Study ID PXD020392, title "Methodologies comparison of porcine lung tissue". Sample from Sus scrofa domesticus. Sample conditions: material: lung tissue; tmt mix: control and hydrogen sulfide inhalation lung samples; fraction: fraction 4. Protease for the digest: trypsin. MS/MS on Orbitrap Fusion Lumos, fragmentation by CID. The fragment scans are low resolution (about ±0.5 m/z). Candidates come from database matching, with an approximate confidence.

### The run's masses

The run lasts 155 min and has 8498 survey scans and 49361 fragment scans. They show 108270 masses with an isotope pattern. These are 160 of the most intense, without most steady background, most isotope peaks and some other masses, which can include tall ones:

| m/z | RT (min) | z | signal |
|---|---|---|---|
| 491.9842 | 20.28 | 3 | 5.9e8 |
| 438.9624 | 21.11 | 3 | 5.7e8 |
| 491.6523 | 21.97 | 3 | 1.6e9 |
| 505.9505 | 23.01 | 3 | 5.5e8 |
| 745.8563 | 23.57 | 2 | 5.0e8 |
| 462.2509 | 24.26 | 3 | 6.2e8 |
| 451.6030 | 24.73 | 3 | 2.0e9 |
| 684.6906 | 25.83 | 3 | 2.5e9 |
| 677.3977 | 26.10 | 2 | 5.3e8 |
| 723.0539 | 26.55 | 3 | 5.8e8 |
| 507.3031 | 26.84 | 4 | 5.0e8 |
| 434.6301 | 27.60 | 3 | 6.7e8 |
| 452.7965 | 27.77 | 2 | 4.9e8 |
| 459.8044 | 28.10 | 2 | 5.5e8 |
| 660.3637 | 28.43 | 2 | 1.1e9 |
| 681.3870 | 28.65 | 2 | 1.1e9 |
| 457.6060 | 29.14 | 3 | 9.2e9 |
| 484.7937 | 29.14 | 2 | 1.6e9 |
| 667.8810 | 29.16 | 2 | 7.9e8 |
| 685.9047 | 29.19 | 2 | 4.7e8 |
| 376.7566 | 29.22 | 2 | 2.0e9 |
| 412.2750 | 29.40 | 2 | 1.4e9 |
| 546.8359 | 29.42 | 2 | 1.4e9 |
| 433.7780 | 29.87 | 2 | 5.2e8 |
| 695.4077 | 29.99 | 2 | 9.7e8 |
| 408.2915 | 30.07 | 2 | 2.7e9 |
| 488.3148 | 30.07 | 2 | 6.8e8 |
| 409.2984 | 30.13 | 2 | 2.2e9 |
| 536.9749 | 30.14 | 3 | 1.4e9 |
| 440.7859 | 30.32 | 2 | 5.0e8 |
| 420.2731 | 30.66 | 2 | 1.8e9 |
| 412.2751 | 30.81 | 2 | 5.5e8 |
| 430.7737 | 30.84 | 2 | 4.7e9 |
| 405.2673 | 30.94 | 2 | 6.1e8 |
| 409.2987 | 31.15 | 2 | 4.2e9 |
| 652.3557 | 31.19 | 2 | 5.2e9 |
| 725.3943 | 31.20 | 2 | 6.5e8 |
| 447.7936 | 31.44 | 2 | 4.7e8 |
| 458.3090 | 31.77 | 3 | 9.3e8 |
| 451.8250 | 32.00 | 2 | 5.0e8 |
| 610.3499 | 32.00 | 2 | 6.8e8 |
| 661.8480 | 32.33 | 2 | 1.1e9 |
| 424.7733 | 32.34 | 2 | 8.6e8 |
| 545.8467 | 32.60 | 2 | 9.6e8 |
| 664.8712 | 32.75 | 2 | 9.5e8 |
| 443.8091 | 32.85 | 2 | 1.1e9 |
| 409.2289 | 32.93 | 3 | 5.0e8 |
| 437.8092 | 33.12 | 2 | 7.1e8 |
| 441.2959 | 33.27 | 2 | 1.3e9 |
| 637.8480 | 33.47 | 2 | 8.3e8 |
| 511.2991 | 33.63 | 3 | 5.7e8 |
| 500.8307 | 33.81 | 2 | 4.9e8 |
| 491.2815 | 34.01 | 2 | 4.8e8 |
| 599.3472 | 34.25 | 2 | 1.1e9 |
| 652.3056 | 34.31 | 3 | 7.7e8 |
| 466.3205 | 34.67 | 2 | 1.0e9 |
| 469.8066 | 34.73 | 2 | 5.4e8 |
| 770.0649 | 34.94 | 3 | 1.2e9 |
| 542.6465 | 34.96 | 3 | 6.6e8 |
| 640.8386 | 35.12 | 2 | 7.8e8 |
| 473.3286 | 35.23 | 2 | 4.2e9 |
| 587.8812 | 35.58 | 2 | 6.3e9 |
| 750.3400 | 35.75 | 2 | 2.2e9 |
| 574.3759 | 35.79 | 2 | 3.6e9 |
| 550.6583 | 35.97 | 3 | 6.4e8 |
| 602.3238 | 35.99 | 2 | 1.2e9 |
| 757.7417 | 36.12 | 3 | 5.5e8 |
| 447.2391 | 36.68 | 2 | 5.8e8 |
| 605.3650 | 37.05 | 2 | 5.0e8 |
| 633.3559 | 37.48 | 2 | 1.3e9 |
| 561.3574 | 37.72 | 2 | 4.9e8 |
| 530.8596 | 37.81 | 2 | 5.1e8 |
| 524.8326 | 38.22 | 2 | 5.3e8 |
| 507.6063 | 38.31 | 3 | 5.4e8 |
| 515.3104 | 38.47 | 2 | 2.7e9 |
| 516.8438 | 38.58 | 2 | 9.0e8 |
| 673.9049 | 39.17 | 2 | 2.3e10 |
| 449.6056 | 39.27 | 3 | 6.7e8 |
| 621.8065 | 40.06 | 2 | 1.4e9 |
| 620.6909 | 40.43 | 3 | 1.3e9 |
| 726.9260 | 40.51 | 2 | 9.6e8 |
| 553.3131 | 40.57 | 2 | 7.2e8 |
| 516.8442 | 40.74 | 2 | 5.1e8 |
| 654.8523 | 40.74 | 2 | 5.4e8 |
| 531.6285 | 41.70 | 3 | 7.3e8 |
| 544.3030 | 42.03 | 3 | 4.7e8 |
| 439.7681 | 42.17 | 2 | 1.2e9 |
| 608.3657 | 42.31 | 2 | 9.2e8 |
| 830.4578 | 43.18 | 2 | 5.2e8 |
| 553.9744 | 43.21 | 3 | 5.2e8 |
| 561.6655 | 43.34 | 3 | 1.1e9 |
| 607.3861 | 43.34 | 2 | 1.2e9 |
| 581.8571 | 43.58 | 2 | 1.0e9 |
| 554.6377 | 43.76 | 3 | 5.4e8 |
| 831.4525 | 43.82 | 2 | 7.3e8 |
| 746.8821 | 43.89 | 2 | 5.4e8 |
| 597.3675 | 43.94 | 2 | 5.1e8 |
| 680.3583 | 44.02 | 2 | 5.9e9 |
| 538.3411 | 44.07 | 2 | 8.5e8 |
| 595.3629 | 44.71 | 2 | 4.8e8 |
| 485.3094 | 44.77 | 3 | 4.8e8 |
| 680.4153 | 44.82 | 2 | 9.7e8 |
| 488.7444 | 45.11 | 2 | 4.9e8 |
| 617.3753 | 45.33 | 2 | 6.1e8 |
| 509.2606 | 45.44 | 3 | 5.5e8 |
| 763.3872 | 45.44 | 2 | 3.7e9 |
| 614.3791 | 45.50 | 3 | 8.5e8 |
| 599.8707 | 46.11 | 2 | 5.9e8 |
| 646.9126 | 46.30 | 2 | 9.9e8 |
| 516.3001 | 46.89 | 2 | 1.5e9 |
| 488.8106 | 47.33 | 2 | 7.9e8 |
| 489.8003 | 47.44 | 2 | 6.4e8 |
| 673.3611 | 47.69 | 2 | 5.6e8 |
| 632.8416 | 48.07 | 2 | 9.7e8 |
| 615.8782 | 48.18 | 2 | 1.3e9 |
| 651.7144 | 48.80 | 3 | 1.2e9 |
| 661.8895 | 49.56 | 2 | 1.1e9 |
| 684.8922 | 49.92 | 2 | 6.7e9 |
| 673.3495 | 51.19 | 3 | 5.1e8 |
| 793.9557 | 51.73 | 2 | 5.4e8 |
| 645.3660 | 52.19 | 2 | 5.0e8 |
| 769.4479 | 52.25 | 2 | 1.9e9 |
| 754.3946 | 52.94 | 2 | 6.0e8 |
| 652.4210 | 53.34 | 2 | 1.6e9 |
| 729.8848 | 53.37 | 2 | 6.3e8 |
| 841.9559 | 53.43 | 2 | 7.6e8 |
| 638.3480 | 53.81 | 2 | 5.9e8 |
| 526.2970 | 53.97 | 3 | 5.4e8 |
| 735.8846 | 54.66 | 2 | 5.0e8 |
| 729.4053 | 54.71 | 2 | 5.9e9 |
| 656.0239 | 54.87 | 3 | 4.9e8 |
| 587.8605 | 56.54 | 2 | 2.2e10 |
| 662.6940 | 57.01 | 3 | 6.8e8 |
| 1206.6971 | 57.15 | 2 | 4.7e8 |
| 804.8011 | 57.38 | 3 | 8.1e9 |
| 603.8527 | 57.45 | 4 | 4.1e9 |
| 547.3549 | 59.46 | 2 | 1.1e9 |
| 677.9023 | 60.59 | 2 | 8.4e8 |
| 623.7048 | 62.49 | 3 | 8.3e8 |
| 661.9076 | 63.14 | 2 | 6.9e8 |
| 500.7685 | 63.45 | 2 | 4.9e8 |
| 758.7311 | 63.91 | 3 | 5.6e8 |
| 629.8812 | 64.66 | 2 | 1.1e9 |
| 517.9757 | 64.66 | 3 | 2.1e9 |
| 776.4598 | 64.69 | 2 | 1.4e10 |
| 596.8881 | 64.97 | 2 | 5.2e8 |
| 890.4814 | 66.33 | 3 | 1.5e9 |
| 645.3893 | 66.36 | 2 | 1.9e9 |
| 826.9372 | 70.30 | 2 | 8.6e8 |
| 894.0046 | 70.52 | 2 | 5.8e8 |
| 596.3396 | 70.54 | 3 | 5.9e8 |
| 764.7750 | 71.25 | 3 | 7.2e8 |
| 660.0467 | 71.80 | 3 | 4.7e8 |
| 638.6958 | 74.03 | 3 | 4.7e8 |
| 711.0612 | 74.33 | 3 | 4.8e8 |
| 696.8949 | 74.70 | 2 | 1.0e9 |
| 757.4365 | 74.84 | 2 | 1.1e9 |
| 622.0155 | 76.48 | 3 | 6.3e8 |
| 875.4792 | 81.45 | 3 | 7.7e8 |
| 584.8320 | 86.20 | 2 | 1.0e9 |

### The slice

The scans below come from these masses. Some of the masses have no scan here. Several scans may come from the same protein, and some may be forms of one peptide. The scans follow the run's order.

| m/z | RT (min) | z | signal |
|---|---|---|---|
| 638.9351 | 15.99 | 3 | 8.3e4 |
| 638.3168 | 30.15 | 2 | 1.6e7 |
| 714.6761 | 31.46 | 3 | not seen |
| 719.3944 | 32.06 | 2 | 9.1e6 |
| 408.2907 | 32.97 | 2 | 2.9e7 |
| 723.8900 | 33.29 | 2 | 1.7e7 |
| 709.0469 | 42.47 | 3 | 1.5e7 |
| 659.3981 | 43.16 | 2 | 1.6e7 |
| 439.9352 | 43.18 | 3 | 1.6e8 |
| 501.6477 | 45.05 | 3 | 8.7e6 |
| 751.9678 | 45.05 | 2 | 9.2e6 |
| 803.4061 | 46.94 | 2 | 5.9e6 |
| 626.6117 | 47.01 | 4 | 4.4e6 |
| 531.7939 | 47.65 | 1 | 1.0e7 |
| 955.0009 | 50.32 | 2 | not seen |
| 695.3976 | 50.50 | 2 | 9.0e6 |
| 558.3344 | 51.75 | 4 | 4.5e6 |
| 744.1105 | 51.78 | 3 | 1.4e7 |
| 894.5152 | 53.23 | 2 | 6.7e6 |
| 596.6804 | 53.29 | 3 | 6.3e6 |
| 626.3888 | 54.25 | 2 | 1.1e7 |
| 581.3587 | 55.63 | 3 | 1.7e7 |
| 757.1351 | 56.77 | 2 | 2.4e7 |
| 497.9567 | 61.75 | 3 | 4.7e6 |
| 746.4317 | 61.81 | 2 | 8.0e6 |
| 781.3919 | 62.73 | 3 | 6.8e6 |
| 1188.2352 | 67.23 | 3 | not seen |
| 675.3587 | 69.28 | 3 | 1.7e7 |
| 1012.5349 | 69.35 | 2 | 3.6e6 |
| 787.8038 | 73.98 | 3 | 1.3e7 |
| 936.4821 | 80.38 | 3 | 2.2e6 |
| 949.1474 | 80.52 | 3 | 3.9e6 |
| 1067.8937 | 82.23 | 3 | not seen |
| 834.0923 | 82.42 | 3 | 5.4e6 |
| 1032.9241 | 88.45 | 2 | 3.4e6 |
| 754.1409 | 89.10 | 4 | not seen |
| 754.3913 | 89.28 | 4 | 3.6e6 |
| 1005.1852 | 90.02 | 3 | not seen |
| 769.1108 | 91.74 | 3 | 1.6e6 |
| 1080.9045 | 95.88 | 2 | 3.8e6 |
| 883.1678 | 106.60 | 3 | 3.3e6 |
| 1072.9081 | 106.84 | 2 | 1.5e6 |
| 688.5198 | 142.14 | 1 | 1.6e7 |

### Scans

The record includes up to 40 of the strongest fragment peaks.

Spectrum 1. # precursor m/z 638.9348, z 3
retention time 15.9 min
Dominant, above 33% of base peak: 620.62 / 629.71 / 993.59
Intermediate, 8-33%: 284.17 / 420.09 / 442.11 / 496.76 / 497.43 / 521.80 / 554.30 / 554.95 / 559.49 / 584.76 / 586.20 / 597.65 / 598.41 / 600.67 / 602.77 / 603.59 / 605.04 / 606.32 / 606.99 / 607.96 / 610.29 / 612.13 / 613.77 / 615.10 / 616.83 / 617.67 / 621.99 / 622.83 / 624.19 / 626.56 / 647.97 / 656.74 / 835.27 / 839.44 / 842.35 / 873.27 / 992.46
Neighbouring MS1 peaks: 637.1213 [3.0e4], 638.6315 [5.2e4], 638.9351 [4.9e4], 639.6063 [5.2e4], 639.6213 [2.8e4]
Candidate: [TMT6plex]-EPC[Carbamidomethyl]HSSDPGC[Carbamidomethyl]PDDGR
Certainty: 45%
Source protein: Biotinidase (BTD, A0A0B8RZQ6), if the peptide is right
Ion assignments: 521.80 b7^2, 873.27 y8, 842.35 b13^2

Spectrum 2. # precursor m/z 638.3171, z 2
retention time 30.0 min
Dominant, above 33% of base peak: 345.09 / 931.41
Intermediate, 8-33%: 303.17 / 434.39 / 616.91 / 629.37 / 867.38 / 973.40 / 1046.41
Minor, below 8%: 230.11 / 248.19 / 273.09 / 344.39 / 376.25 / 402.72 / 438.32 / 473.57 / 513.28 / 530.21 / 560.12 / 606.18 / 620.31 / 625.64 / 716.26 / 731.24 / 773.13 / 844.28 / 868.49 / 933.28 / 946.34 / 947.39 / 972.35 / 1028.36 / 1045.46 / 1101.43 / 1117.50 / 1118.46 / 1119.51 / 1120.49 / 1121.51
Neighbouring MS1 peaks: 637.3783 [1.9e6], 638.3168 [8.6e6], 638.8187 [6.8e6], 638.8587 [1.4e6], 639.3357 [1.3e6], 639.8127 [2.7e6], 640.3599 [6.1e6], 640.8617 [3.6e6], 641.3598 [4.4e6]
Candidate: [TMT6plex]-DGGAWGAEQR
Certainty: 99%
Source protein: Galectin-1 (LGALS1, Q49I35)
Ion assignments: 931.41 y9, 345.09 b1, 973.40 b8, 303.17 y2, 629.37 p-18^2, 844.28 b7, 716.26 b5, 1101.43 b9, 530.21 b4, 560.12 y5

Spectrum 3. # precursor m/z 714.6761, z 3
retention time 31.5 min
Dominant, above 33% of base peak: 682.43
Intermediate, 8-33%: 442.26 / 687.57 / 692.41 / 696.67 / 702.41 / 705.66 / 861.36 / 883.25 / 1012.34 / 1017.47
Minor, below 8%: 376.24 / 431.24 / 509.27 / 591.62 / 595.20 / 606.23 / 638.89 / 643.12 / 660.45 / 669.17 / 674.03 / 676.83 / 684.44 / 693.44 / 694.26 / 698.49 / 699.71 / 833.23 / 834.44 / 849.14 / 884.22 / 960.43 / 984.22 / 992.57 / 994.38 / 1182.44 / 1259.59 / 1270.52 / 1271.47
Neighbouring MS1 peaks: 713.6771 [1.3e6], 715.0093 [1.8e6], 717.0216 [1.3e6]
Candidate: [TMT6plex]-GSAESEAVGIEPHEETDR
Certainty: 90%
Source protein: DNA excision repair protein ERCC-5 (A0A480QC01)
Ion assignments: 883.25 y7, 861.36 b7, 1017.47 b9, 1012.34 y8, 442.26 y7^2, 1182.44 y10, 884.22 y7 iso1, 591.62 y10^2, 960.43 b8, 994.38 y8-18, 676.83 y12^2, 1259.59 b11, 509.27 b9^2

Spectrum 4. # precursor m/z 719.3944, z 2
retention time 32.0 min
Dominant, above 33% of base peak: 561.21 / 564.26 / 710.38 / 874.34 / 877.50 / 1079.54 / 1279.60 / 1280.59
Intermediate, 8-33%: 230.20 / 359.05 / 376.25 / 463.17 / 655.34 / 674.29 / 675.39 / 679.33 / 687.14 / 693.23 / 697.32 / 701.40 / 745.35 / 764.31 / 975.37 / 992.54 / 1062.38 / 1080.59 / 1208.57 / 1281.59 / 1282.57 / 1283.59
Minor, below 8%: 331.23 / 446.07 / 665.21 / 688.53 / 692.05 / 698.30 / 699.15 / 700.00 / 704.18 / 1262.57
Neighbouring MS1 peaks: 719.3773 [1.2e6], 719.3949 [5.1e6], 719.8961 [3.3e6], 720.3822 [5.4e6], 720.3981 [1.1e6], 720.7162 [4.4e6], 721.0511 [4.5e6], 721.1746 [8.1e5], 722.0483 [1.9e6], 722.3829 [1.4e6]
Candidate: [TMT6plex]-ESDLAETSK[TMT6plex]
Certainty: 99%
Source protein: Leupaxin (LPXN, A0A0B8RVR2)
Ion assignments: 561.21 b3, 877.50 y6, 710.38 p-18^2, 564.26 y3, 1079.54 y8, 874.34 b6, 764.31 y5, 693.23 y4, 674.29 b4, 745.35 b5, 1080.59 y8 iso1, 376.25 y1, 975.37 b7, 675.39 b4 iso1, 463.17 y2, 359.05 b1, 992.54 y7, 1062.38 b8, 331.23 a1, 446.07 b2

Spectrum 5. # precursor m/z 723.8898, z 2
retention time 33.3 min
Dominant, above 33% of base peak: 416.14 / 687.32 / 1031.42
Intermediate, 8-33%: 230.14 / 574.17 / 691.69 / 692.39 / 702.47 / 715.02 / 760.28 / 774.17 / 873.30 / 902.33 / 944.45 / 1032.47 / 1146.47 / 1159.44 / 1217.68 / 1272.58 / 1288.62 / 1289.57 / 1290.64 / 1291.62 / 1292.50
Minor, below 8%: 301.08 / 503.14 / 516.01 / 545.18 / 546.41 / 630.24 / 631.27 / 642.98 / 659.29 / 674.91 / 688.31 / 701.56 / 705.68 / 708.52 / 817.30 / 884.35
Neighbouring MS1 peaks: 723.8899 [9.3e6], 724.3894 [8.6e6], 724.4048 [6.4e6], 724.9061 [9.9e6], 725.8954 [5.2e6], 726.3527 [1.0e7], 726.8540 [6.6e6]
Candidate: [TMT6plex]-ADSAISQEQLR
Certainty: 99%
Source protein: Protein kinase C and casein kinase substrate in neurons 3 (PACSIN3, A0A4X1VLI6)
Ion assignments: 1031.42 y9, 416.14 y3 or b2, 687.32 b5, 715.02 p-18^2, 1146.47 y10, 574.17 b4, 1159.44 b9, 760.28 y6, 902.33 b7, 1032.47 y9 iso1, 873.30 y7, 774.17 b6, 1272.58 b10, 944.45 y8, 884.35 b7-18, 545.18 y4, 301.08 b1, 659.29 a5, 503.14 b3, 688.31 b5 iso1

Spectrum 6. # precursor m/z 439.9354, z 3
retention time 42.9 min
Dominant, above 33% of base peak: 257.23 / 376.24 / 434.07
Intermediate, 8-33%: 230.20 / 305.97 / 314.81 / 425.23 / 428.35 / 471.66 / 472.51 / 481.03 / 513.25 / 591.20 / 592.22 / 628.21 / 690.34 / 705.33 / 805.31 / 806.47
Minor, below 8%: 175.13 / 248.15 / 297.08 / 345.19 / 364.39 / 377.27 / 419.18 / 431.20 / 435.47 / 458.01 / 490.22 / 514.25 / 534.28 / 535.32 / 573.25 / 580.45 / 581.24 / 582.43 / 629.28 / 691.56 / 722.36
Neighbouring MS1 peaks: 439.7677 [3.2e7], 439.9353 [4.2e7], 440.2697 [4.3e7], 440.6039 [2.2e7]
Candidate: [TMT6plex]-IFTVDHK[TMT6plex]
Certainty: 99%
Source protein: Complement C3 (C3, P01025)
Ion assignments: 434.07 p-18^3, 257.23 y2^2, 376.24 y1, 314.81 y3^2, 805.31 b5, 591.20 b3, 513.25 y2, 471.66 b6^2, 690.34 b4, 628.21 y3, 573.25 b3-18, 377.27 y1 iso1, 514.25 y2 iso1, 490.22 b2, 629.28 y3 iso1, 364.39 y4^2

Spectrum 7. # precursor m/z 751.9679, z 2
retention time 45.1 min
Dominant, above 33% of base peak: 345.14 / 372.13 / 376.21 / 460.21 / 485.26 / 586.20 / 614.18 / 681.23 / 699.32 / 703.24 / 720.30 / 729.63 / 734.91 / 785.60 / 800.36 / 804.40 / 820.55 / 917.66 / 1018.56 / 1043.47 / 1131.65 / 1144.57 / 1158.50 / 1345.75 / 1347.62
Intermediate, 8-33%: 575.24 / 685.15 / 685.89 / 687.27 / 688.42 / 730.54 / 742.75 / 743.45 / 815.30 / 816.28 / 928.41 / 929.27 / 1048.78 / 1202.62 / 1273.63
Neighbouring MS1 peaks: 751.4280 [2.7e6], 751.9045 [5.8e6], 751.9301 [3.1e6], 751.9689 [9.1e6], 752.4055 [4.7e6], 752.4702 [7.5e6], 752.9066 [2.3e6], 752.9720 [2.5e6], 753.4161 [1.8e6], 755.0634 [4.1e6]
Candidate: [TMT6plex]-AALTITGAQAK[TMT6plex]
Certainty: 99%
Source protein: a variant or close relative of Ig-like domain-containing protein (A0A8D0VXC1)
Ion assignments: 804.40 y6, 1018.56 y8, 703.24 y5, 586.20 b4, 917.66 y7, 699.32 b5, 800.36 b6, 372.13 b2, 485.26 b3, 376.21 y1, 1131.65 y9, 928.41 b8, 575.24 y3, 742.75 p-18^2, 1202.62 y10, 929.27 b8 iso1

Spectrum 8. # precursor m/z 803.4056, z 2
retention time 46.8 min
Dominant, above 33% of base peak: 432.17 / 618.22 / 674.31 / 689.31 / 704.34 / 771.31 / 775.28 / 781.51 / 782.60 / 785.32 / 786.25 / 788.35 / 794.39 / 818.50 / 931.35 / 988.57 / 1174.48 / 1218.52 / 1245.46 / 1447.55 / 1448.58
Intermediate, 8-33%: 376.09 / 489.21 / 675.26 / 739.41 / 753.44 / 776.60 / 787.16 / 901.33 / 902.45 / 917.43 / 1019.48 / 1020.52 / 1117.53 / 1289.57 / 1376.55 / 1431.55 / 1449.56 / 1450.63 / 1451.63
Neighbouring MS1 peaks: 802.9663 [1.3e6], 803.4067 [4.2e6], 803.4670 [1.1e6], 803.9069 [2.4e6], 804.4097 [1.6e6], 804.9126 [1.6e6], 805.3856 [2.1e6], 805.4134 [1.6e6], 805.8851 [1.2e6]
Candidate: [TMT6plex]-SATEAELGGEAWR
Certainty: 99%
Source protein: DNA topoisomerase (A0A480PHJ8)
Ion assignments: 788.35 y7, 794.39 p-18^2, 988.57 y9, 818.50 b6, 1174.48 b10, 618.22 y5, 1218.52 y11, 689.31 b5, 931.35 b7, 1245.46 b11, 432.17 y3, 1289.57 y12, 1117.53 y10, 917.43 y8, 489.21 b3, 675.26 y6, 1431.55 b12

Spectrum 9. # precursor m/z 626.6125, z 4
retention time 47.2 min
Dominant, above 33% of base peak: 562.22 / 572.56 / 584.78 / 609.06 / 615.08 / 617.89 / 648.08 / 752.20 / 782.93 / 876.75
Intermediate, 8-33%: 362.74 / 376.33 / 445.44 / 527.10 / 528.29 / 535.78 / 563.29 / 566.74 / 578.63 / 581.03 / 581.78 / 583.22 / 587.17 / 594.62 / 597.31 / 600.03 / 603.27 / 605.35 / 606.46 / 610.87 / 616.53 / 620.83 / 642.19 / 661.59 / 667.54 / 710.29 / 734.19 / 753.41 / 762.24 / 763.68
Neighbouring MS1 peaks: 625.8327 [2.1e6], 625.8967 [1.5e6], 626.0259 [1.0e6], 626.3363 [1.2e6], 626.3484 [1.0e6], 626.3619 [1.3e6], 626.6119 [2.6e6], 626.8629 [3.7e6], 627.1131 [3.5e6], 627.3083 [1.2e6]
Candidate: [TMT6plex]-GLQSHPQK[TMT6plex]PFYTVGEK[TMT6plex]
Certainty: 99%
Source protein: Complement component C7 (C7, Q9TUQ3)
Ion assignments: 876.75 y11^2, 584.78 y11^3, 615.08 b12^3 or b4, 562.22 y3, 752.20 b5, 648.08 b13^3, 376.33 y1, 597.31 b4-18, 528.29 b3, 563.29 y3 iso1, 762.24 y5

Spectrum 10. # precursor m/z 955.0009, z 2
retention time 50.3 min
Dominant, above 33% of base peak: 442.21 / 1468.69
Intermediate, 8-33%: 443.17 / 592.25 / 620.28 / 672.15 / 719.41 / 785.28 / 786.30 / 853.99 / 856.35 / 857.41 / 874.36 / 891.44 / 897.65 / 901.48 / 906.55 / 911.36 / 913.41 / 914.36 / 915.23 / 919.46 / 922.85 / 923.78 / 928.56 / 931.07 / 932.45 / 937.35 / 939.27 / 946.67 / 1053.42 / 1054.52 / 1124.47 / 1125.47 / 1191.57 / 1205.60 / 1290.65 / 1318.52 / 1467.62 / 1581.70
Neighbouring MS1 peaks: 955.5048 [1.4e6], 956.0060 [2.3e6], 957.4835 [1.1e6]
Candidate: [TMT6plex]-EGGAQLAGPAAEADPLGR
Certainty: 90%
Source protein: E3 ubiquitin-protein ligase RNF114 (RNF114, Q6J1I8)
Ion assignments: 442.21 y4, 1467.62 b14, 856.35 b7, 443.17 y4 iso1, 913.41 b8, 785.28 b6, 672.15 b5, 1053.42 y11, 1124.47 y12

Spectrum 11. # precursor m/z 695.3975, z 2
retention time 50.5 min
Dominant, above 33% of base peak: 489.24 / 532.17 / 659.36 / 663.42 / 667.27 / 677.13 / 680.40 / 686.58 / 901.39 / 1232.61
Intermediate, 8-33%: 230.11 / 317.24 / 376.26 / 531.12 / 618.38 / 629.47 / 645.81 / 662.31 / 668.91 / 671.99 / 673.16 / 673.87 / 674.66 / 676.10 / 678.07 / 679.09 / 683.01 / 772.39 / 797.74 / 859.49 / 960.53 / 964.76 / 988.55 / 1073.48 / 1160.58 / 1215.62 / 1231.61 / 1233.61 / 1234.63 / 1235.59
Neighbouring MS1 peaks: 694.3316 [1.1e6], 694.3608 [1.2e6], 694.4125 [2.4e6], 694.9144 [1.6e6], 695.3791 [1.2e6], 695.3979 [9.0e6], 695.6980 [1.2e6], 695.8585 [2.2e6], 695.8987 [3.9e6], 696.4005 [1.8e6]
Candidate: [TMT6plex]-SITQLESLNR
Certainty: 99%
Source protein: Rho-associated protein kinase (A0A8D0Q6W6)
Ion assignments: 686.58 p-18^2, 901.39 b6, 489.24 y4, 659.36 b4, 960.53 y8, 772.39 b5, 1073.48 y9, 1215.62 b9, 859.49 y7, 317.24 b1, 618.38 y5, 988.55 b7

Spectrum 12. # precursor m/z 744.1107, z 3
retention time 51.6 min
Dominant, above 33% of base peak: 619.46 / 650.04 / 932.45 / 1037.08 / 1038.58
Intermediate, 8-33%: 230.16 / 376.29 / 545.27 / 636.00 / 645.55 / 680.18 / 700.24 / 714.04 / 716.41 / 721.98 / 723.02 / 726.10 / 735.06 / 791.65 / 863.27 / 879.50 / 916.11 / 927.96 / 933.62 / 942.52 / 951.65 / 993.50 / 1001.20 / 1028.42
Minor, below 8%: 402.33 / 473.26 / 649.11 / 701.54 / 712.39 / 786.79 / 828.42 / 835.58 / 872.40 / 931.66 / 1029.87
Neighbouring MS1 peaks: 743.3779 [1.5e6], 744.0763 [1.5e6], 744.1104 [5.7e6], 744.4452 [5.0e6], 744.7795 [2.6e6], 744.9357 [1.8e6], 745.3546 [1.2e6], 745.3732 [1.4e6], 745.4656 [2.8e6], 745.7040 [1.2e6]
Candidate: [TMT6plex]-VASNLNLK[TMT6plex]PGEC[Carbamidomethyl]LK[TMT6plex]
Certainty: 99%
Source protein: Galectin-1 (LGALS1, Q49I35)
Ion assignments: 650.04 b8^2, 932.45 y6, 951.65 y13^2, 933.62 y6 iso1, 927.96 b13^2, 376.29 y1, 645.55 y7^2, 916.11 y12^2, 791.65 b11^2, 942.52 y13-18^2, 835.58 y5, 828.42 b6, 649.11 y3, 872.40 y11^2

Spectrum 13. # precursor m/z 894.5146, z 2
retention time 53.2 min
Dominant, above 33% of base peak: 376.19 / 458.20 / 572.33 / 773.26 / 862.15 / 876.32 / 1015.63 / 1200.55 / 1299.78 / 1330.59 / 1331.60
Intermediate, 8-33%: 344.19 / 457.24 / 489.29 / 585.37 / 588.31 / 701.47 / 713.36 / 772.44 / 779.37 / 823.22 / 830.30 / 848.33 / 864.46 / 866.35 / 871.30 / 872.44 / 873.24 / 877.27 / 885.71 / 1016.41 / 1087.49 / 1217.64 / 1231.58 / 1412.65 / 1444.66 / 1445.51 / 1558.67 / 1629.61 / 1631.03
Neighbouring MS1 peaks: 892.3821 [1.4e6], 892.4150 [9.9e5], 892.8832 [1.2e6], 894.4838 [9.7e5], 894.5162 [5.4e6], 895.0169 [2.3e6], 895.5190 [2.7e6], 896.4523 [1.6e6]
Candidate: [TMT6plex]-NLNSDDQAIVLK[TMT6plex]
Certainty: 99%
Source protein: Rho family-interacting cell polarization regulator 1 (RIPOR1, A0A8D1I4M5)
Ion assignments: 376.19 y1, 1015.63 y7, 1299.78 b10, 773.26 b5, 1200.55 b9, 588.31 y3, 489.29 y2, 1412.65 b11, 1087.49 b8, 885.71 p-18^2, 871.30 b6-17, 701.47 y4, 872.44 b6-17 iso1, 457.24 b2, 1217.64 y9, 344.19 b1, 1444.66 y11, 772.44 y5

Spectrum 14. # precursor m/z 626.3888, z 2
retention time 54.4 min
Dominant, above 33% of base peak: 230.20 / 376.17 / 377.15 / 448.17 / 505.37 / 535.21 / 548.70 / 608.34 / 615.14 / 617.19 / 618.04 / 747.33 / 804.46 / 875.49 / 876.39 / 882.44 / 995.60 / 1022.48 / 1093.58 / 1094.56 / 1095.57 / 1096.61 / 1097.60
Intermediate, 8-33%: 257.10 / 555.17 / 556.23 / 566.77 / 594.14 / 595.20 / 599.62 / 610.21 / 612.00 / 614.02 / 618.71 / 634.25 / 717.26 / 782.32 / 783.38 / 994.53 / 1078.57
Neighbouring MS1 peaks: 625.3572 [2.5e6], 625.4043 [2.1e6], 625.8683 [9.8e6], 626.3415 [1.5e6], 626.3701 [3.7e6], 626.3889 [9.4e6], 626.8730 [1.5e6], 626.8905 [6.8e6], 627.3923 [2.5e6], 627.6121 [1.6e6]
Candidate: [TMT6plex]-FASVIEK[TMT6plex]
Certainty: 99%
Source protein: Adhesion G protein-coupled receptor E1 (ADGRE1, A0A287BBA6)
Ion assignments: 875.49 y6, 376.17 y1, 617.19 p-18^2, 804.46 y5, 505.37 y2, 747.33 b5, 535.21 b3, 448.17 b2, 634.25 b4, 717.26 y4

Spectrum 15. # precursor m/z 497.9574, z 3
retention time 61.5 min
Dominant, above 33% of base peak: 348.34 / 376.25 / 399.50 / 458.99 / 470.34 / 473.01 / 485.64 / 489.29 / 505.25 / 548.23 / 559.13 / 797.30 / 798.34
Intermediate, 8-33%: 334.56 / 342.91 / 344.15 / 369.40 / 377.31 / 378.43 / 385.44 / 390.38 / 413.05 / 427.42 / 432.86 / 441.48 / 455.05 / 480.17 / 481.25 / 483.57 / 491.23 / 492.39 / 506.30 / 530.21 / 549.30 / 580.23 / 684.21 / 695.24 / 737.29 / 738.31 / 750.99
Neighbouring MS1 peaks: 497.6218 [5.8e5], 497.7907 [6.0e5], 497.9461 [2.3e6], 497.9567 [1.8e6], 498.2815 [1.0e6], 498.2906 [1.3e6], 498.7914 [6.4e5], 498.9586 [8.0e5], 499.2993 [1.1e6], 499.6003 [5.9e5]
Candidate: [TMT6plex]-IHIGSSYEK[TMT6plex]
Certainty: 95%
Source protein: Carboxypeptidase B2 (CPB2, A0A8D1BB67)
Ion assignments: 559.13 b8^2, 376.25 y1, 505.25 y2, 480.17 b2, 378.43 y4^2, 377.31 y1 iso1, 369.40 b5^2 or y4-18^2, 506.30 y2 iso1, 481.25 b2 iso1

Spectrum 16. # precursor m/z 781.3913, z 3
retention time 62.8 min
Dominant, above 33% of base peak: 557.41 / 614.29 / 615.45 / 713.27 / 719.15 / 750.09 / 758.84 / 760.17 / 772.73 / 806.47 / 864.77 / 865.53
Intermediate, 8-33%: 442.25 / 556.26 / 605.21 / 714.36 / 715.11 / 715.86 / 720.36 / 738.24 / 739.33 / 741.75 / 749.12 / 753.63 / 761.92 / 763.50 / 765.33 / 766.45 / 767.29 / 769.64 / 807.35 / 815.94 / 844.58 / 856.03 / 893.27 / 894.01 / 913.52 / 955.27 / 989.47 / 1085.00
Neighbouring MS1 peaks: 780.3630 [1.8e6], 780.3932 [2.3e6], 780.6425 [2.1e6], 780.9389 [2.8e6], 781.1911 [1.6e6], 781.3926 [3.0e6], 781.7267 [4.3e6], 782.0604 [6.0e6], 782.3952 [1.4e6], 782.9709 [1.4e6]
Candidate: [TMT6plex]-NIVYSC[Carbamidomethyl]NEGYSLVGDPVAR
Certainty: 90%
Source protein: Complement component C7 (C7, Q9TUQ3)
Ion assignments: 614.29 y6, 806.47 b5, 864.77 b13^2, 750.09 b11-18^2, 713.27 y7, 758.84 b11^2, 557.41 y5, 615.45 y6 iso1, 807.35 b5 iso1, 894.01 y16^2, 442.25 y4, 913.52 y9, 856.03 b13-18^2, 714.36 y7 iso1, 1085.00 b18^2, 556.26 b3

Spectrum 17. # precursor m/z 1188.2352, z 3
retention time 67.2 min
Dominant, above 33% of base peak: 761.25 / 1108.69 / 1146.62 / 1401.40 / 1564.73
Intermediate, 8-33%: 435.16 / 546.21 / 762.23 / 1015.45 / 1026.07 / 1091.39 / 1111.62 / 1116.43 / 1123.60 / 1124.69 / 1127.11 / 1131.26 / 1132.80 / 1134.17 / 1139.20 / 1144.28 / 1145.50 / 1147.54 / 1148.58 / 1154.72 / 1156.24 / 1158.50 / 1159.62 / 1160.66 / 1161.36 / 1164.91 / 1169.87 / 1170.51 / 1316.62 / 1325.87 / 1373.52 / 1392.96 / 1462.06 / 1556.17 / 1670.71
Candidate: [TMT6plex]-VDIVTEEMPENALPSDEDDK[TMT6plex]DPNDPYR with an M+1 precursor
Certainty: 60%
Source protein: AP-3 complex subunit delta-1 (AP3D1, A0A8D1QL62), if the peptide is right
Ion assignments: 1401.40 b21^2, 1564.73 b24^2, 761.25 y6, 1146.62 b8, 1156.24 b19-18^2, 1147.54 b8 iso1, 762.23 y6 iso1, 435.16 y3, 1015.45 b7, 1164.91 b19^2, 1670.71 b13

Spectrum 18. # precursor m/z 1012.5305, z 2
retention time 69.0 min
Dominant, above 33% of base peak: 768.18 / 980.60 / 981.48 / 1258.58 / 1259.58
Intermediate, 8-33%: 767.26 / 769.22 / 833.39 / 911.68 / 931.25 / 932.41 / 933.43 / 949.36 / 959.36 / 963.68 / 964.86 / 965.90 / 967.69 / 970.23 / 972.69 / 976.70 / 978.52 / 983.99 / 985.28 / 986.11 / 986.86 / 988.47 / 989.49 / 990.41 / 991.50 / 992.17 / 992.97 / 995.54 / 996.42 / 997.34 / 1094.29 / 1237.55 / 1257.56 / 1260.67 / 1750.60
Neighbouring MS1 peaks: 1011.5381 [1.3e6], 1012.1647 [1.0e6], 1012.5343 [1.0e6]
Candidate: [TMT6plex]-FFQDPQTPWANSK[TMT6plex]
Certainty: 85%
Source protein: Adhesion G protein-coupled receptor E1 (ADGRE1, A0A287BBA6)
Ion assignments: 767.26 b4, 931.25 y6, 1257.56 y9

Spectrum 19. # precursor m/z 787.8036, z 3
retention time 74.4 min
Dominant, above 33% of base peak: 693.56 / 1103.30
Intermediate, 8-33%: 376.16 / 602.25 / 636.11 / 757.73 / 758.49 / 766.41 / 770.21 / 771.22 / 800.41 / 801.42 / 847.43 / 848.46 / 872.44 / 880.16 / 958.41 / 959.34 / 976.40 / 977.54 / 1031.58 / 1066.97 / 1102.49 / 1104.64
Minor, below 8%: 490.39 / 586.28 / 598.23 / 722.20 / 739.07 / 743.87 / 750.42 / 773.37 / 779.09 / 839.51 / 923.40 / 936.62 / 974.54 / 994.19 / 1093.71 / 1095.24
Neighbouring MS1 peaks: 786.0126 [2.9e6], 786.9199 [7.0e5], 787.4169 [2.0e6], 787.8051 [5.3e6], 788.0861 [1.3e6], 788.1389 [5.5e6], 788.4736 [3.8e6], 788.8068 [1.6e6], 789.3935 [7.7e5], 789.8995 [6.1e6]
Candidate: [TMT6plex]-ALALSDK[TMT6plex]LDEPFLNK[TMT6plex]
Certainty: 99%
Source protein: Complement C3 (C3, P01025)
Ion assignments: 693.56 b9^2, 847.43 y5, 976.40 y6, 757.73 b10^2, 800.41 b6, 1031.58 y14^2, 848.46 y5 iso1, 376.16 y1, 958.41 y6-18, 636.11 b8^2, 880.16 b12^2, 959.34 y6-18 iso1, 586.28 y3-17, 936.62 b13^2, 750.42 y4, 598.23 b4, 490.39 y2, 974.54 y13^2

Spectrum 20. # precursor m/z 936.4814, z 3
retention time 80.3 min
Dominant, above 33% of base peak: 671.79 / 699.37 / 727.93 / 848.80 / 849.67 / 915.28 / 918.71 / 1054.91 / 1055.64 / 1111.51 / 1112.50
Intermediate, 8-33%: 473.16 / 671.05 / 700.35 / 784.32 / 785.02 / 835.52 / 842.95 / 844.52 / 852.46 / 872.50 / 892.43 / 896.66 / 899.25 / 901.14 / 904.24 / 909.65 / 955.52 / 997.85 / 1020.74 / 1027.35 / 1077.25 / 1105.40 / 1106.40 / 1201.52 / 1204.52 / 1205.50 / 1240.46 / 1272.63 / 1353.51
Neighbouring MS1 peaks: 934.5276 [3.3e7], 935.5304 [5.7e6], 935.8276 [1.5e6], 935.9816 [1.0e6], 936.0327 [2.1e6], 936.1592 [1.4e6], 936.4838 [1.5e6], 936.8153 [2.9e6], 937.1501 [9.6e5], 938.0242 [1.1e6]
Candidate: [TMT6plex]-SWNPFEDVHILEPEADPEPK[TMT6plex]
Certainty: 99%
Source protein: Rab11 family-interacting protein 1 (RAB11FIP1, A0A4X1VV82)
Ion assignments: 848.80 b12^2, 699.37 y4, 1111.51 y8, 727.93 b10^2, 1112.50 y8 iso1, 671.79 b9^2, 1054.91 b16^2, 784.32 b11^2, 473.16 y2, 1204.52 b8, 1105.40 b7, 700.35 y4 iso1, 909.65 y14^2, 842.95 y13-18^2, 997.85 b15^2, 852.46 y13^2, 1240.46 y9, 1205.50 b8 iso1, 1353.51 y10

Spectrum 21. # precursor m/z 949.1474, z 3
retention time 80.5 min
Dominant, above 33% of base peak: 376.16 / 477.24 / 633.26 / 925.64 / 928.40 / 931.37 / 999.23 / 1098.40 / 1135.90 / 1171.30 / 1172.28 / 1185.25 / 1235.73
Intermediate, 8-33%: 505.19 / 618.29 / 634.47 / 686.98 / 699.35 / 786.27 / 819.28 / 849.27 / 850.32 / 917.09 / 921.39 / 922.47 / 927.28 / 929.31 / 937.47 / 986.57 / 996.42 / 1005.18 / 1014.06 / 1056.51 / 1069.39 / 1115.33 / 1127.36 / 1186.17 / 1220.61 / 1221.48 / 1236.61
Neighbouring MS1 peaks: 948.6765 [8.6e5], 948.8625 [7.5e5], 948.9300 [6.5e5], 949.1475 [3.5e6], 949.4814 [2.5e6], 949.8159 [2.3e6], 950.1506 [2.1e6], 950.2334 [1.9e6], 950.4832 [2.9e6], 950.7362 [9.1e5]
Candidate: [TMT6plex]-AALTITGAQAEDEADYFC[Carbamidomethyl]ALEK[TMT6plex]
Certainty: 90%
Source protein: Ig-like domain-containing protein (A0A8D0VXC1)
Ion assignments: 1235.73 b21^2, 1171.30 b20^2, 925.64 b16^2, 376.16 y1, 999.23 b17^2, 928.40 b8, 996.42 y6, 849.27 y5, 1056.51 b9, 505.19 y2, 699.35 b5, 850.32 y5 iso1, 786.27 b14^2 or y11-18^2, 618.29 y3, 929.31 b8 iso1

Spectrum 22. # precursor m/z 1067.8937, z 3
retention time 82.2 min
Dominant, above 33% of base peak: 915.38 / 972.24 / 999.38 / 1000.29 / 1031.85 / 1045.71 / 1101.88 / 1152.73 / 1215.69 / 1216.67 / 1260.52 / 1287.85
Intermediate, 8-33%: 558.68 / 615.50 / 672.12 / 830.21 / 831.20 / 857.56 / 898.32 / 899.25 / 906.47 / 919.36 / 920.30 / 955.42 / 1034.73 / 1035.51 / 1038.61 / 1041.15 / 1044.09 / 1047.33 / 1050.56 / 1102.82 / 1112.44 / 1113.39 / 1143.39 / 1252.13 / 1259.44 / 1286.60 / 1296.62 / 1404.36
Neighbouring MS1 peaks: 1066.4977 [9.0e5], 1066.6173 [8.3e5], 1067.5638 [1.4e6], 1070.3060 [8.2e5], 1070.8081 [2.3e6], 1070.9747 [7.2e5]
Candidate: [TMT6plex]-K[TMT6plex]LSEAEILEN[Deamidated]QDLFLTSEATDYGR
Certainty: 75%
Next best: [TMT6plex]-K[TMT6plex]LSEAEILENQ[Deamidated]DLFLTSEATDYGR 20%
Source protein: Reticulocalbin-2 (RCN2, A0A4X1TWE4)
Ion assignments (top candidate): 1045.71 b14^2, 915.38 b12^2, 972.24 b13^2, 1101.88 b15^2, 1260.52 b18^2, 1152.73 b16^2, 999.38 y9, 898.32 y8, 1143.39 y20^2, 1112.44 y10, 1404.36 b21^2, 1259.44 y11, 615.50 b7^2, 1296.62 b19^2, 672.12 b8^2, 558.68 b6^2, 906.47 b12-18^2

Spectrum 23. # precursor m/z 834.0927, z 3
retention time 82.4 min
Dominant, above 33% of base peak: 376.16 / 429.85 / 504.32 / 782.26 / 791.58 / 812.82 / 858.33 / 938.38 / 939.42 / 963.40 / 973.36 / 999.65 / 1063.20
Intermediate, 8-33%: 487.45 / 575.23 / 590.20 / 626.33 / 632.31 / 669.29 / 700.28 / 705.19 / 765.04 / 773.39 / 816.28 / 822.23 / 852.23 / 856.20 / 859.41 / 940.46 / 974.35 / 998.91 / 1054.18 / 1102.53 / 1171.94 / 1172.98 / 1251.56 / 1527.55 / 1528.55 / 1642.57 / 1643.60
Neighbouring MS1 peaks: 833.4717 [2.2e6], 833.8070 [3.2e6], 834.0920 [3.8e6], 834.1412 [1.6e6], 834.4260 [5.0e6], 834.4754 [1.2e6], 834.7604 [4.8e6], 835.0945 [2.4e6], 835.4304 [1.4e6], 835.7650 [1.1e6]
Candidate: [TMT6plex]-YLADVFPTDFEDPEGAQK[TMT6plex]
Certainty: 99%
Source protein: Serpin family A member 5 (SERPINA5, A0A8D1FD81)
Ion assignments: 938.38 b6, 782.26 y12^2, 1063.20 b17^2, 939.42 b6 iso1, 429.85 y6^2, 812.82 b12-18^2, 858.33 y6, 504.32 y2, 376.16 y1, 973.36 y7, 963.40 b15^2, 487.45 y7^2, 632.31 y4, 998.91 b16^2, 1642.57 b12, 859.41 y6 iso1, 974.35 y7 iso1, 1054.18 y17^2 or b17-18^2, 1102.53 y8, 626.33 b9^2, 575.23 y3, 1251.56 b9, 1527.55 b11, 773.39 b5-18 or y12-17^2, 700.28 b10^2, 1528.55 b11 iso1, 822.23 b12^2

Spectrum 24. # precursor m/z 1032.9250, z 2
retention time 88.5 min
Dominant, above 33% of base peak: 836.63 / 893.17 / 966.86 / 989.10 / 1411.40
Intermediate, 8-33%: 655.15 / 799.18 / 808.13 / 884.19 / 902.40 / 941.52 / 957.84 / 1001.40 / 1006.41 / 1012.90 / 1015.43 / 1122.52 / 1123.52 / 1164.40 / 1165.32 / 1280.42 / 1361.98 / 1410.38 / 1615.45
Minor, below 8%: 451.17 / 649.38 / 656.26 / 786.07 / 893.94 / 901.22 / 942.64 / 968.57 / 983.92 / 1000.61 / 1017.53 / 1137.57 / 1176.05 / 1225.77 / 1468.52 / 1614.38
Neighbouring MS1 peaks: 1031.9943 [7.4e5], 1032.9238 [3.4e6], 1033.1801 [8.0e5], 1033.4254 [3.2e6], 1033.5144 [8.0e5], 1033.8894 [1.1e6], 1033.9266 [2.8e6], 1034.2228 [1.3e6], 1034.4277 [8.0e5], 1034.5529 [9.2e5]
Candidate: [TMT6plex]-EESEESEDDMGFGLFD
Certainty: 75%
Next best: [TMT6plex]-EESEESDEDMGFGLFD 10%
Ion assignments (top candidate): 1410.38 b10, 655.15 y6, 902.40 b6-18, 1164.40 b8, 1614.38 b12, 656.26 y6 iso1, 901.22 y8, 786.07 y7, 451.17 y4

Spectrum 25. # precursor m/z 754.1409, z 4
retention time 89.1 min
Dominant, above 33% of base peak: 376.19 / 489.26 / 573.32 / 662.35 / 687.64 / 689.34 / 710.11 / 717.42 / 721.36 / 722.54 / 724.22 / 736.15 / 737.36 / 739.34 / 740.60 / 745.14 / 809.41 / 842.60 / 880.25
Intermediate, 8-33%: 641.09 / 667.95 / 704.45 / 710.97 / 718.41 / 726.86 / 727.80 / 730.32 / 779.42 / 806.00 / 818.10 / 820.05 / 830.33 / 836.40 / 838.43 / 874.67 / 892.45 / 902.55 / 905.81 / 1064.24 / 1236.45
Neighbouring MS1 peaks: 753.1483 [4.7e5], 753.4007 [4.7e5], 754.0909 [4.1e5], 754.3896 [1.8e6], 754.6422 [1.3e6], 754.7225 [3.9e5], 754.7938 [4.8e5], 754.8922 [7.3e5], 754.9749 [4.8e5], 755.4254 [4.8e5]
Candidate: [TMT6plex]-SFDSIISSNC[Carbamidomethyl]TEELENAGIEVLK[TMT6plex]
Certainty: 90%
Source protein: Glutathione reductase (GSR, A0A8D1Q9F8)
Ion assignments: 376.19 y1, 489.26 y2, 717.42 y4, 721.36 b11^2, 892.45 b6, 779.42 b5, 1064.24 b17^2, 830.33 y5

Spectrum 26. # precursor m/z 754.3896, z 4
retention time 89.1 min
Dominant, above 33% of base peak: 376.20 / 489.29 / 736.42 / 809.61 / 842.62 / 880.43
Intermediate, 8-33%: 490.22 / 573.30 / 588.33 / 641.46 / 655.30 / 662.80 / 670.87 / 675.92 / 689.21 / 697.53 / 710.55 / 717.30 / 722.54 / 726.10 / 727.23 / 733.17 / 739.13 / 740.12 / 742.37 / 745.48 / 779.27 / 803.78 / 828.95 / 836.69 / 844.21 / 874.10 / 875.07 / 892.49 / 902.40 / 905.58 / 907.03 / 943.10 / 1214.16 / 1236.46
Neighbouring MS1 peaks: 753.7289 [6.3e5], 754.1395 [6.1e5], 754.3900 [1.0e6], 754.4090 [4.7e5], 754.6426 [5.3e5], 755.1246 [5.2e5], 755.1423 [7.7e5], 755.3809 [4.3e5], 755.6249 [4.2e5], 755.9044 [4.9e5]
Candidate: [TMT6plex]-SFDSIISSNC[Carbamidomethyl]TEELENAGIEVLK[TMT6plex] with an M+1 precursor
Certainty: 70%
Next best: [TMT6plex]-SFDSIISSNC[Carbamidomethyl]TEELEN[Deamidated]AGIEVLK[TMT6plex] 15%
Source protein: Glutathione reductase (GSR, A0A8D1Q9F8)
Ion assignments (top candidate): 376.20 y1, 489.29 y2, 722.54 y11^2, 717.30 y4, 892.49 b6, 670.87 b10^2, 779.27 b5, 490.22 y2 iso1, 588.33 y3, 907.03 b14^2

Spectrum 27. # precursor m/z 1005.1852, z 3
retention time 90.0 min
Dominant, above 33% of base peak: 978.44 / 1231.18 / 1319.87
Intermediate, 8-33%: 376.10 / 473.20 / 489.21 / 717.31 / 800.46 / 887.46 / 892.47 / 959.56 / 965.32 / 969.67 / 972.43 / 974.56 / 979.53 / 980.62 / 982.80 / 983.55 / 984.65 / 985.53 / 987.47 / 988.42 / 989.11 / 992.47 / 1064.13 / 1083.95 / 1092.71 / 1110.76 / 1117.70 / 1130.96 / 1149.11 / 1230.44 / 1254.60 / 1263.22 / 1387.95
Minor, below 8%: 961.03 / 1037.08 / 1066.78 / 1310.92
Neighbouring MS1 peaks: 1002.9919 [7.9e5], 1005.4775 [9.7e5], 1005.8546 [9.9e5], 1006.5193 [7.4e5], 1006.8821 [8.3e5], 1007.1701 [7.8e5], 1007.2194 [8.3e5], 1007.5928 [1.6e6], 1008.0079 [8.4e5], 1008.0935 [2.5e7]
Same neutral mass as scan 25, at another charge. Shared peaks include that scan's b6, b17^2, y1, y2 and y4.
Candidate: [TMT6plex]-SFDSIISSNC[Carbamidomethyl]TEELENAGIEVLK[TMT6plex]
Certainty: 90%
Source protein: Glutathione reductase (GSR, A0A8D1Q9F8)
Ion assignments: 1319.87 b22^2, 1064.13 b17^2, 1263.22 b21^2, 892.47 b6, 1092.71 b18^2, 1149.11 b19^2, 489.21 y2, 376.10 y1, 887.46 y6, 974.56 y15^2, 717.31 y4

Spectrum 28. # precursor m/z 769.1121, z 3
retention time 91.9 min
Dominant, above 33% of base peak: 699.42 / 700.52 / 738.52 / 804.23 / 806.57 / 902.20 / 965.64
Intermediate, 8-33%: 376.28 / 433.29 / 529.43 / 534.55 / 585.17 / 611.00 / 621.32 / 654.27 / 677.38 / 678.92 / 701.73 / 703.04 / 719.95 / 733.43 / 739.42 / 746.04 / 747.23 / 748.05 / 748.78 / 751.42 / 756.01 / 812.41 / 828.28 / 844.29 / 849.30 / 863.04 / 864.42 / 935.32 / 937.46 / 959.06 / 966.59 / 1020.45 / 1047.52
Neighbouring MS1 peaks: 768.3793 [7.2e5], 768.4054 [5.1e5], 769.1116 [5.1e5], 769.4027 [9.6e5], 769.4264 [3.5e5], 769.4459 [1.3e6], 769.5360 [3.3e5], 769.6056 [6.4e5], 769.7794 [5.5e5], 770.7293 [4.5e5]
Candidate: [TMT6plex]-DVVETQVGYSWLPLLK[TMT6plex]
Certainty: 90%
Source protein: Dedicator of cytokinesis 9 (DOCK9, A0A4X1UUE9)
Ion assignments: 804.23 b12^2, 699.42 y4, 738.52 b11-18^2, 700.52 y4 iso1, 965.64 b15^2, 611.00 b9^2, 376.28 y1, 747.23 b11^2, 812.41 y5, 703.04 y10^2, 529.43 b8^2, 654.27 b10^2 or b4-18

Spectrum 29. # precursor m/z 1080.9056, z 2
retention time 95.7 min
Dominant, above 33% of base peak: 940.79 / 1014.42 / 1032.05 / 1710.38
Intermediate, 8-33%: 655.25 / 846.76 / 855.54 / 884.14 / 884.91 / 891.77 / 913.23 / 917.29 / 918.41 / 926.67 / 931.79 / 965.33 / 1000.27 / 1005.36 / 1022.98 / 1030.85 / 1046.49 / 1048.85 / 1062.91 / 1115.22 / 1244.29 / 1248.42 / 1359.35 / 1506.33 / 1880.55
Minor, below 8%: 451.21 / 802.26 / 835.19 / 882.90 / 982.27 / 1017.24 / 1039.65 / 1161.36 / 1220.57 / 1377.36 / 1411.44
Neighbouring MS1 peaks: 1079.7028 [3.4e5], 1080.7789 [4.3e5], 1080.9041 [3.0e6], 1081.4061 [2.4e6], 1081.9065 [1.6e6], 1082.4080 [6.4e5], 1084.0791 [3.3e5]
Candidate: [TMT6plex]-EES[Phospho]EESDEDM[Oxidation]GFGLFD
Certainty: 90%
Source protein: Large ribosomal subunit protein uL10 (RPLP0, Q29214)
Ion assignments: 1032.05 p-98^2, 1710.38 b12, 1244.29 b8, 917.29 y8, 1506.33 b10 or y13, 913.23 b5, 1046.49 y9, 1248.42 y11, 1359.35 b9, 1115.22 b7, 655.25 y6 or b3, 918.41 y8 iso1, 1880.55 b14, 1000.27 b6, 451.21 y4, 1017.24 b7-98, 982.27 b6-18, 1377.36 y12, 802.26 y7, 1161.36 y10

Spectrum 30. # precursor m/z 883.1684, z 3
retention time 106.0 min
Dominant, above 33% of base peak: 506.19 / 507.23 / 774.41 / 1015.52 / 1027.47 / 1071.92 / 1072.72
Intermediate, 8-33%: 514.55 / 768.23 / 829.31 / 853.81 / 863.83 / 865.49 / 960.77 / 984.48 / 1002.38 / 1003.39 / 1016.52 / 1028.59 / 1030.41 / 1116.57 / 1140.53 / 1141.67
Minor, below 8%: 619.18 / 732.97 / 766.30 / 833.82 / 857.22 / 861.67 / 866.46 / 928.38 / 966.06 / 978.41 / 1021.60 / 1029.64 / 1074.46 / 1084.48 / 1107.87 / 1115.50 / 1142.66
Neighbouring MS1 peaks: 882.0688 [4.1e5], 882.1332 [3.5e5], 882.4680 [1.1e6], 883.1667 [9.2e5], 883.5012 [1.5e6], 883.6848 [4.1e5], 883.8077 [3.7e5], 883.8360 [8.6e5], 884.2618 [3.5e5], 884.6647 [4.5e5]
Candidate: [TMT6plex]-ESGQVVVVLPLTITTDFIPSFR
Certainty: 90%
Source protein: Complement C3 (C3, P01025)
Ion assignments: 1072.72 y19^2, 1071.92 b18^2, 506.19 y4, 1015.52 b17^2, 507.23 y4 iso1, 1027.47 b8, 1028.59 b8 iso1, 1140.53 b9, 829.31 b6, 619.18 y5, 766.30 y6, 928.38 b7

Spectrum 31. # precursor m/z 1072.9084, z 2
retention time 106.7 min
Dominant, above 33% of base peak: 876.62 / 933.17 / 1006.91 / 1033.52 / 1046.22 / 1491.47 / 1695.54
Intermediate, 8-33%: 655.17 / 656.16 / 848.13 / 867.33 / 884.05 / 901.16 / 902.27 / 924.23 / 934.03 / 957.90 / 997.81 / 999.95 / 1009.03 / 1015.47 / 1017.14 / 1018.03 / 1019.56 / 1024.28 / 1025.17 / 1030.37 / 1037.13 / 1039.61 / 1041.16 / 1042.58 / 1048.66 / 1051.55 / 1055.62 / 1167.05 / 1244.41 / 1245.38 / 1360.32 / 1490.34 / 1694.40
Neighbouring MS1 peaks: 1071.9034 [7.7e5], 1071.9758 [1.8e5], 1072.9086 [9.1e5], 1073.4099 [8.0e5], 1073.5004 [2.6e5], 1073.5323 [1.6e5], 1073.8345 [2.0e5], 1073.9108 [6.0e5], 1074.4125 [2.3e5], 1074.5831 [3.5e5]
Candidate: [TMT6plex]-EES[Phospho]EESEDDMGFGLFD
Certainty: 25%
Next best: [TMT6plex]-EESEES[Phospho]DEDMGFGLFD 15%; [TMT6plex]-EES[Phospho]EESDEDMGFGLFD 10%
Ion assignments (top candidate): 1490.34 y13 or b10, 1024.28 p-98^2, 1244.41 b8, 1245.38 b8 iso1, 902.27 b6-98, 655.17 b3 or y6, 901.16 y8, 1694.40 b12

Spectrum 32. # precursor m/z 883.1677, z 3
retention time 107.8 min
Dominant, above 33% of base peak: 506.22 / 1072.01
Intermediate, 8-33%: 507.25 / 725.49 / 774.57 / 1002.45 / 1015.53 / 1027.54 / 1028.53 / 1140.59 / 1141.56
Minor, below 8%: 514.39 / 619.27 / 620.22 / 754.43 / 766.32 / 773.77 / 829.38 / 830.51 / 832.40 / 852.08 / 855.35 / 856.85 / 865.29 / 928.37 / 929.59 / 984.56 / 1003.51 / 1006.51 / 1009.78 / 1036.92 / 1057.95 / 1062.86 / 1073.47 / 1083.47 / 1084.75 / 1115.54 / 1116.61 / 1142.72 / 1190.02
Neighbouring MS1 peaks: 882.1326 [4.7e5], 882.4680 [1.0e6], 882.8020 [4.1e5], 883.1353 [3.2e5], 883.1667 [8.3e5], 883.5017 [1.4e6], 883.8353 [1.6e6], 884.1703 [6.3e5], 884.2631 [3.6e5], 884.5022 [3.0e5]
The same precursor as scan 30, but 2 min later. Shared peaks include that scan's b7, b8, b9, b17^2, b18^2, y4, y5 and y6.
Candidate: [TMT6plex]-ESGQVVVVLPLTITTDFIPSFR
Certainty: 90%
Source protein: Complement C3 (C3, P01025)
Ion assignments: 1072.01 b18^2, 506.22 y4, 1015.53 b17^2, 1140.59 b9, 1027.54 b8, 507.25 y4 iso1, 1141.56 b9 iso1, 1028.53 b8 iso1, 829.38 b6, 619.27 y5, 1083.47 y9, 766.32 y6, 928.37 b7, 830.51 b6 iso1, 754.43 y13^2

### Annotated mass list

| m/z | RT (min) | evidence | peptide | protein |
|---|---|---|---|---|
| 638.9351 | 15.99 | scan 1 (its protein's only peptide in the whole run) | [TMT6plex]-EPC[Carbamidomethyl]HSSDPGC[Carbamidomethyl]PDDGR (only a guess) | BTD, if the peptide is right (rests on one peptide) |
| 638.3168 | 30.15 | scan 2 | [TMT6plex]-DGGAWGAEQR | LGALS1 |
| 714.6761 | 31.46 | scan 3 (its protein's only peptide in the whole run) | [TMT6plex]-GSAESEAVGIEPHEETDR | DNA excision repair protein ERCC-5 (A0A480QC01) (rests on one peptide) |
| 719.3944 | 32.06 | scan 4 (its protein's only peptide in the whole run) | [TMT6plex]-ESDLAETSK[TMT6plex] | LPXN (rests on one peptide) |
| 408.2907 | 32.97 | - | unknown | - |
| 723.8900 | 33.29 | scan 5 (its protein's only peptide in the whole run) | [TMT6plex]-ADSAISQEQLR | PACSIN3 (rests on one peptide) |
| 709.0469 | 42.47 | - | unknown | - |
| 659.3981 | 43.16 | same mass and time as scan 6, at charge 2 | [TMT6plex]-IFTVDHK[TMT6plex] | C3 |
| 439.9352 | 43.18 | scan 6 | [TMT6plex]-IFTVDHK[TMT6plex] | C3 |
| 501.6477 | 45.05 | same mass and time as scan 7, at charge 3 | [TMT6plex]-AALTITGAQAK[TMT6plex] | a variant or close relative of Ig-like domain-containing protein (A0A8D0VXC1) |
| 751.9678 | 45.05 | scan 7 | [TMT6plex]-AALTITGAQAK[TMT6plex] | a variant or close relative of Ig-like domain-containing protein (A0A8D0VXC1) |
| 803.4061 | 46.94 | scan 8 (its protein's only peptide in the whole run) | [TMT6plex]-SATEAELGGEAWR | DNA topoisomerase (A0A480PHJ8) (rests on one peptide) |
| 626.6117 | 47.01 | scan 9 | [TMT6plex]-GLQSHPQK[TMT6plex]PFYTVGEK[TMT6plex] | C7 |
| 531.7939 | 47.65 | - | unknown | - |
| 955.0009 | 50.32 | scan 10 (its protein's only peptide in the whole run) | [TMT6plex]-EGGAQLAGPAAEADPLGR | RNF114 (rests on one peptide) |
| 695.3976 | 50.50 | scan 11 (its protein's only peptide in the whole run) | [TMT6plex]-SITQLESLNR | Rho-associated protein kinase (A0A8D0Q6W6) (rests on one peptide) |
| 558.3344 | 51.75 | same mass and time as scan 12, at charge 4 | [TMT6plex]-VASNLNLK[TMT6plex]PGEC[Carbamidomethyl]LK[TMT6plex] | LGALS1 |
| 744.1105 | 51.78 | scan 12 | [TMT6plex]-VASNLNLK[TMT6plex]PGEC[Carbamidomethyl]LK[TMT6plex] | LGALS1 |
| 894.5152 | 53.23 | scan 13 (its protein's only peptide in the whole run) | [TMT6plex]-NLNSDDQAIVLK[TMT6plex] | RIPOR1 (rests on one peptide) |
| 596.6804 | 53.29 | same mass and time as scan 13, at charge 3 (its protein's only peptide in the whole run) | [TMT6plex]-NLNSDDQAIVLK[TMT6plex] | RIPOR1 (rests on one peptide) |
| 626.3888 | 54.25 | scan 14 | [TMT6plex]-FASVIEK[TMT6plex] | ADGRE1 |
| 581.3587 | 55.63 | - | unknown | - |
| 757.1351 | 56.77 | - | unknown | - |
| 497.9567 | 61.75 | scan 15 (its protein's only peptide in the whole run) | [TMT6plex]-IHIGSSYEK[TMT6plex] | CPB2 (rests on one peptide) |
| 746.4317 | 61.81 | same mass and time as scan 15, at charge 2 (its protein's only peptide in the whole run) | [TMT6plex]-IHIGSSYEK[TMT6plex] | CPB2 (rests on one peptide) |
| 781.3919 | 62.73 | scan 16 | [TMT6plex]-NIVYSC[Carbamidomethyl]NEGYSLVGDPVAR | C7 |
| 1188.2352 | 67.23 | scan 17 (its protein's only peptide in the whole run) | [TMT6plex]-VDIVTEEMPENALPSDEDDK[TMT6plex]DPNDPYR with an M+1 precursor (uncertain) | AP3D1, if the peptide is right (rests on one peptide) |
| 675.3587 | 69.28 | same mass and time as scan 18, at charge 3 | [TMT6plex]-FFQDPQTPWANSK[TMT6plex] | ADGRE1 |
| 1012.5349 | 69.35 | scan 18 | [TMT6plex]-FFQDPQTPWANSK[TMT6plex] | ADGRE1 |
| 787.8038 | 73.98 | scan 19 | [TMT6plex]-ALALSDK[TMT6plex]LDEPFLNK[TMT6plex] | C3 |
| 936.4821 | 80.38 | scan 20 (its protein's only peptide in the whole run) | [TMT6plex]-SWNPFEDVHILEPEADPEPK[TMT6plex] | RAB11FIP1 (rests on one peptide) |
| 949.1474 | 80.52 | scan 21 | [TMT6plex]-AALTITGAQAEDEADYFC[Carbamidomethyl]ALEK[TMT6plex] | Ig-like domain-containing protein (A0A8D0VXC1) |
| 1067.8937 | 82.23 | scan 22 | [TMT6plex]-K[TMT6plex]LSEAEILEN[Deamidated]QDLFLTSEATDYGR (site uncertain) | RCN2 |
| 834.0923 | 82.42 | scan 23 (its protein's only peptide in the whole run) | [TMT6plex]-YLADVFPTDFEDPEGAQK[TMT6plex] | SERPINA5 (rests on one peptide) |
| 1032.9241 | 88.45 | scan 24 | [TMT6plex]-EESEESEDDMGFGLFD (uncertain) | - |
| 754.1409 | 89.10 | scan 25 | [TMT6plex]-SFDSIISSNC[Carbamidomethyl]TEELENAGIEVLK[TMT6plex] | GSR |
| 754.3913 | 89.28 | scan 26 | [TMT6plex]-SFDSIISSNC[Carbamidomethyl]TEELENAGIEVLK[TMT6plex] with an M+1 precursor (uncertain) | GSR |
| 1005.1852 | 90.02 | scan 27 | [TMT6plex]-SFDSIISSNC[Carbamidomethyl]TEELENAGIEVLK[TMT6plex] | GSR |
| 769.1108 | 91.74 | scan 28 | [TMT6plex]-DVVETQVGYSWLPLLK[TMT6plex] | DOCK9 |
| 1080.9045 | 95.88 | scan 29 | [TMT6plex]-EES[Phospho]EESDEDM[Oxidation]GFGLFD | RPLP0 |
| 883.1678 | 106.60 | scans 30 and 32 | [TMT6plex]-ESGQVVVVLPLTITTDFIPSFR | C3 |
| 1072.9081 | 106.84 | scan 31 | [TMT6plex]-EES[Phospho]EESEDDMGFGLFD (only a guess) | - |
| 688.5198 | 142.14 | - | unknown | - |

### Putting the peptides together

- Scans 2 and 12: 2 peptides of Galectin-1 (LGALS1, Q49I35). These scans cover residues 6-19 and 65-74 of its 135 residues.
- Scans 6, 19, 30 and 32: 3 peptides of Complement C3 (C3, P01025). These scans cover residues 148-154, 507-528 and 1193-1207 of its 1661 residues.
- Scans 7 and 21: 2 peptides of Ig-like domain-containing protein (A0A8D0VXC1) or of its close relatives.
- Scans 9 and 16: 2 peptides of Complement component C7 (C7, Q9TUQ3). These scans cover residues 594-612 and 639-654 of its 843 residues.
- Scans 14 and 18: 2 peptides of Adhesion G protein-coupled receptor E1 (ADGRE1, A0A287BBA6). These scans cover residues 1140-1146 and 1254-1266 of its 1644 residues.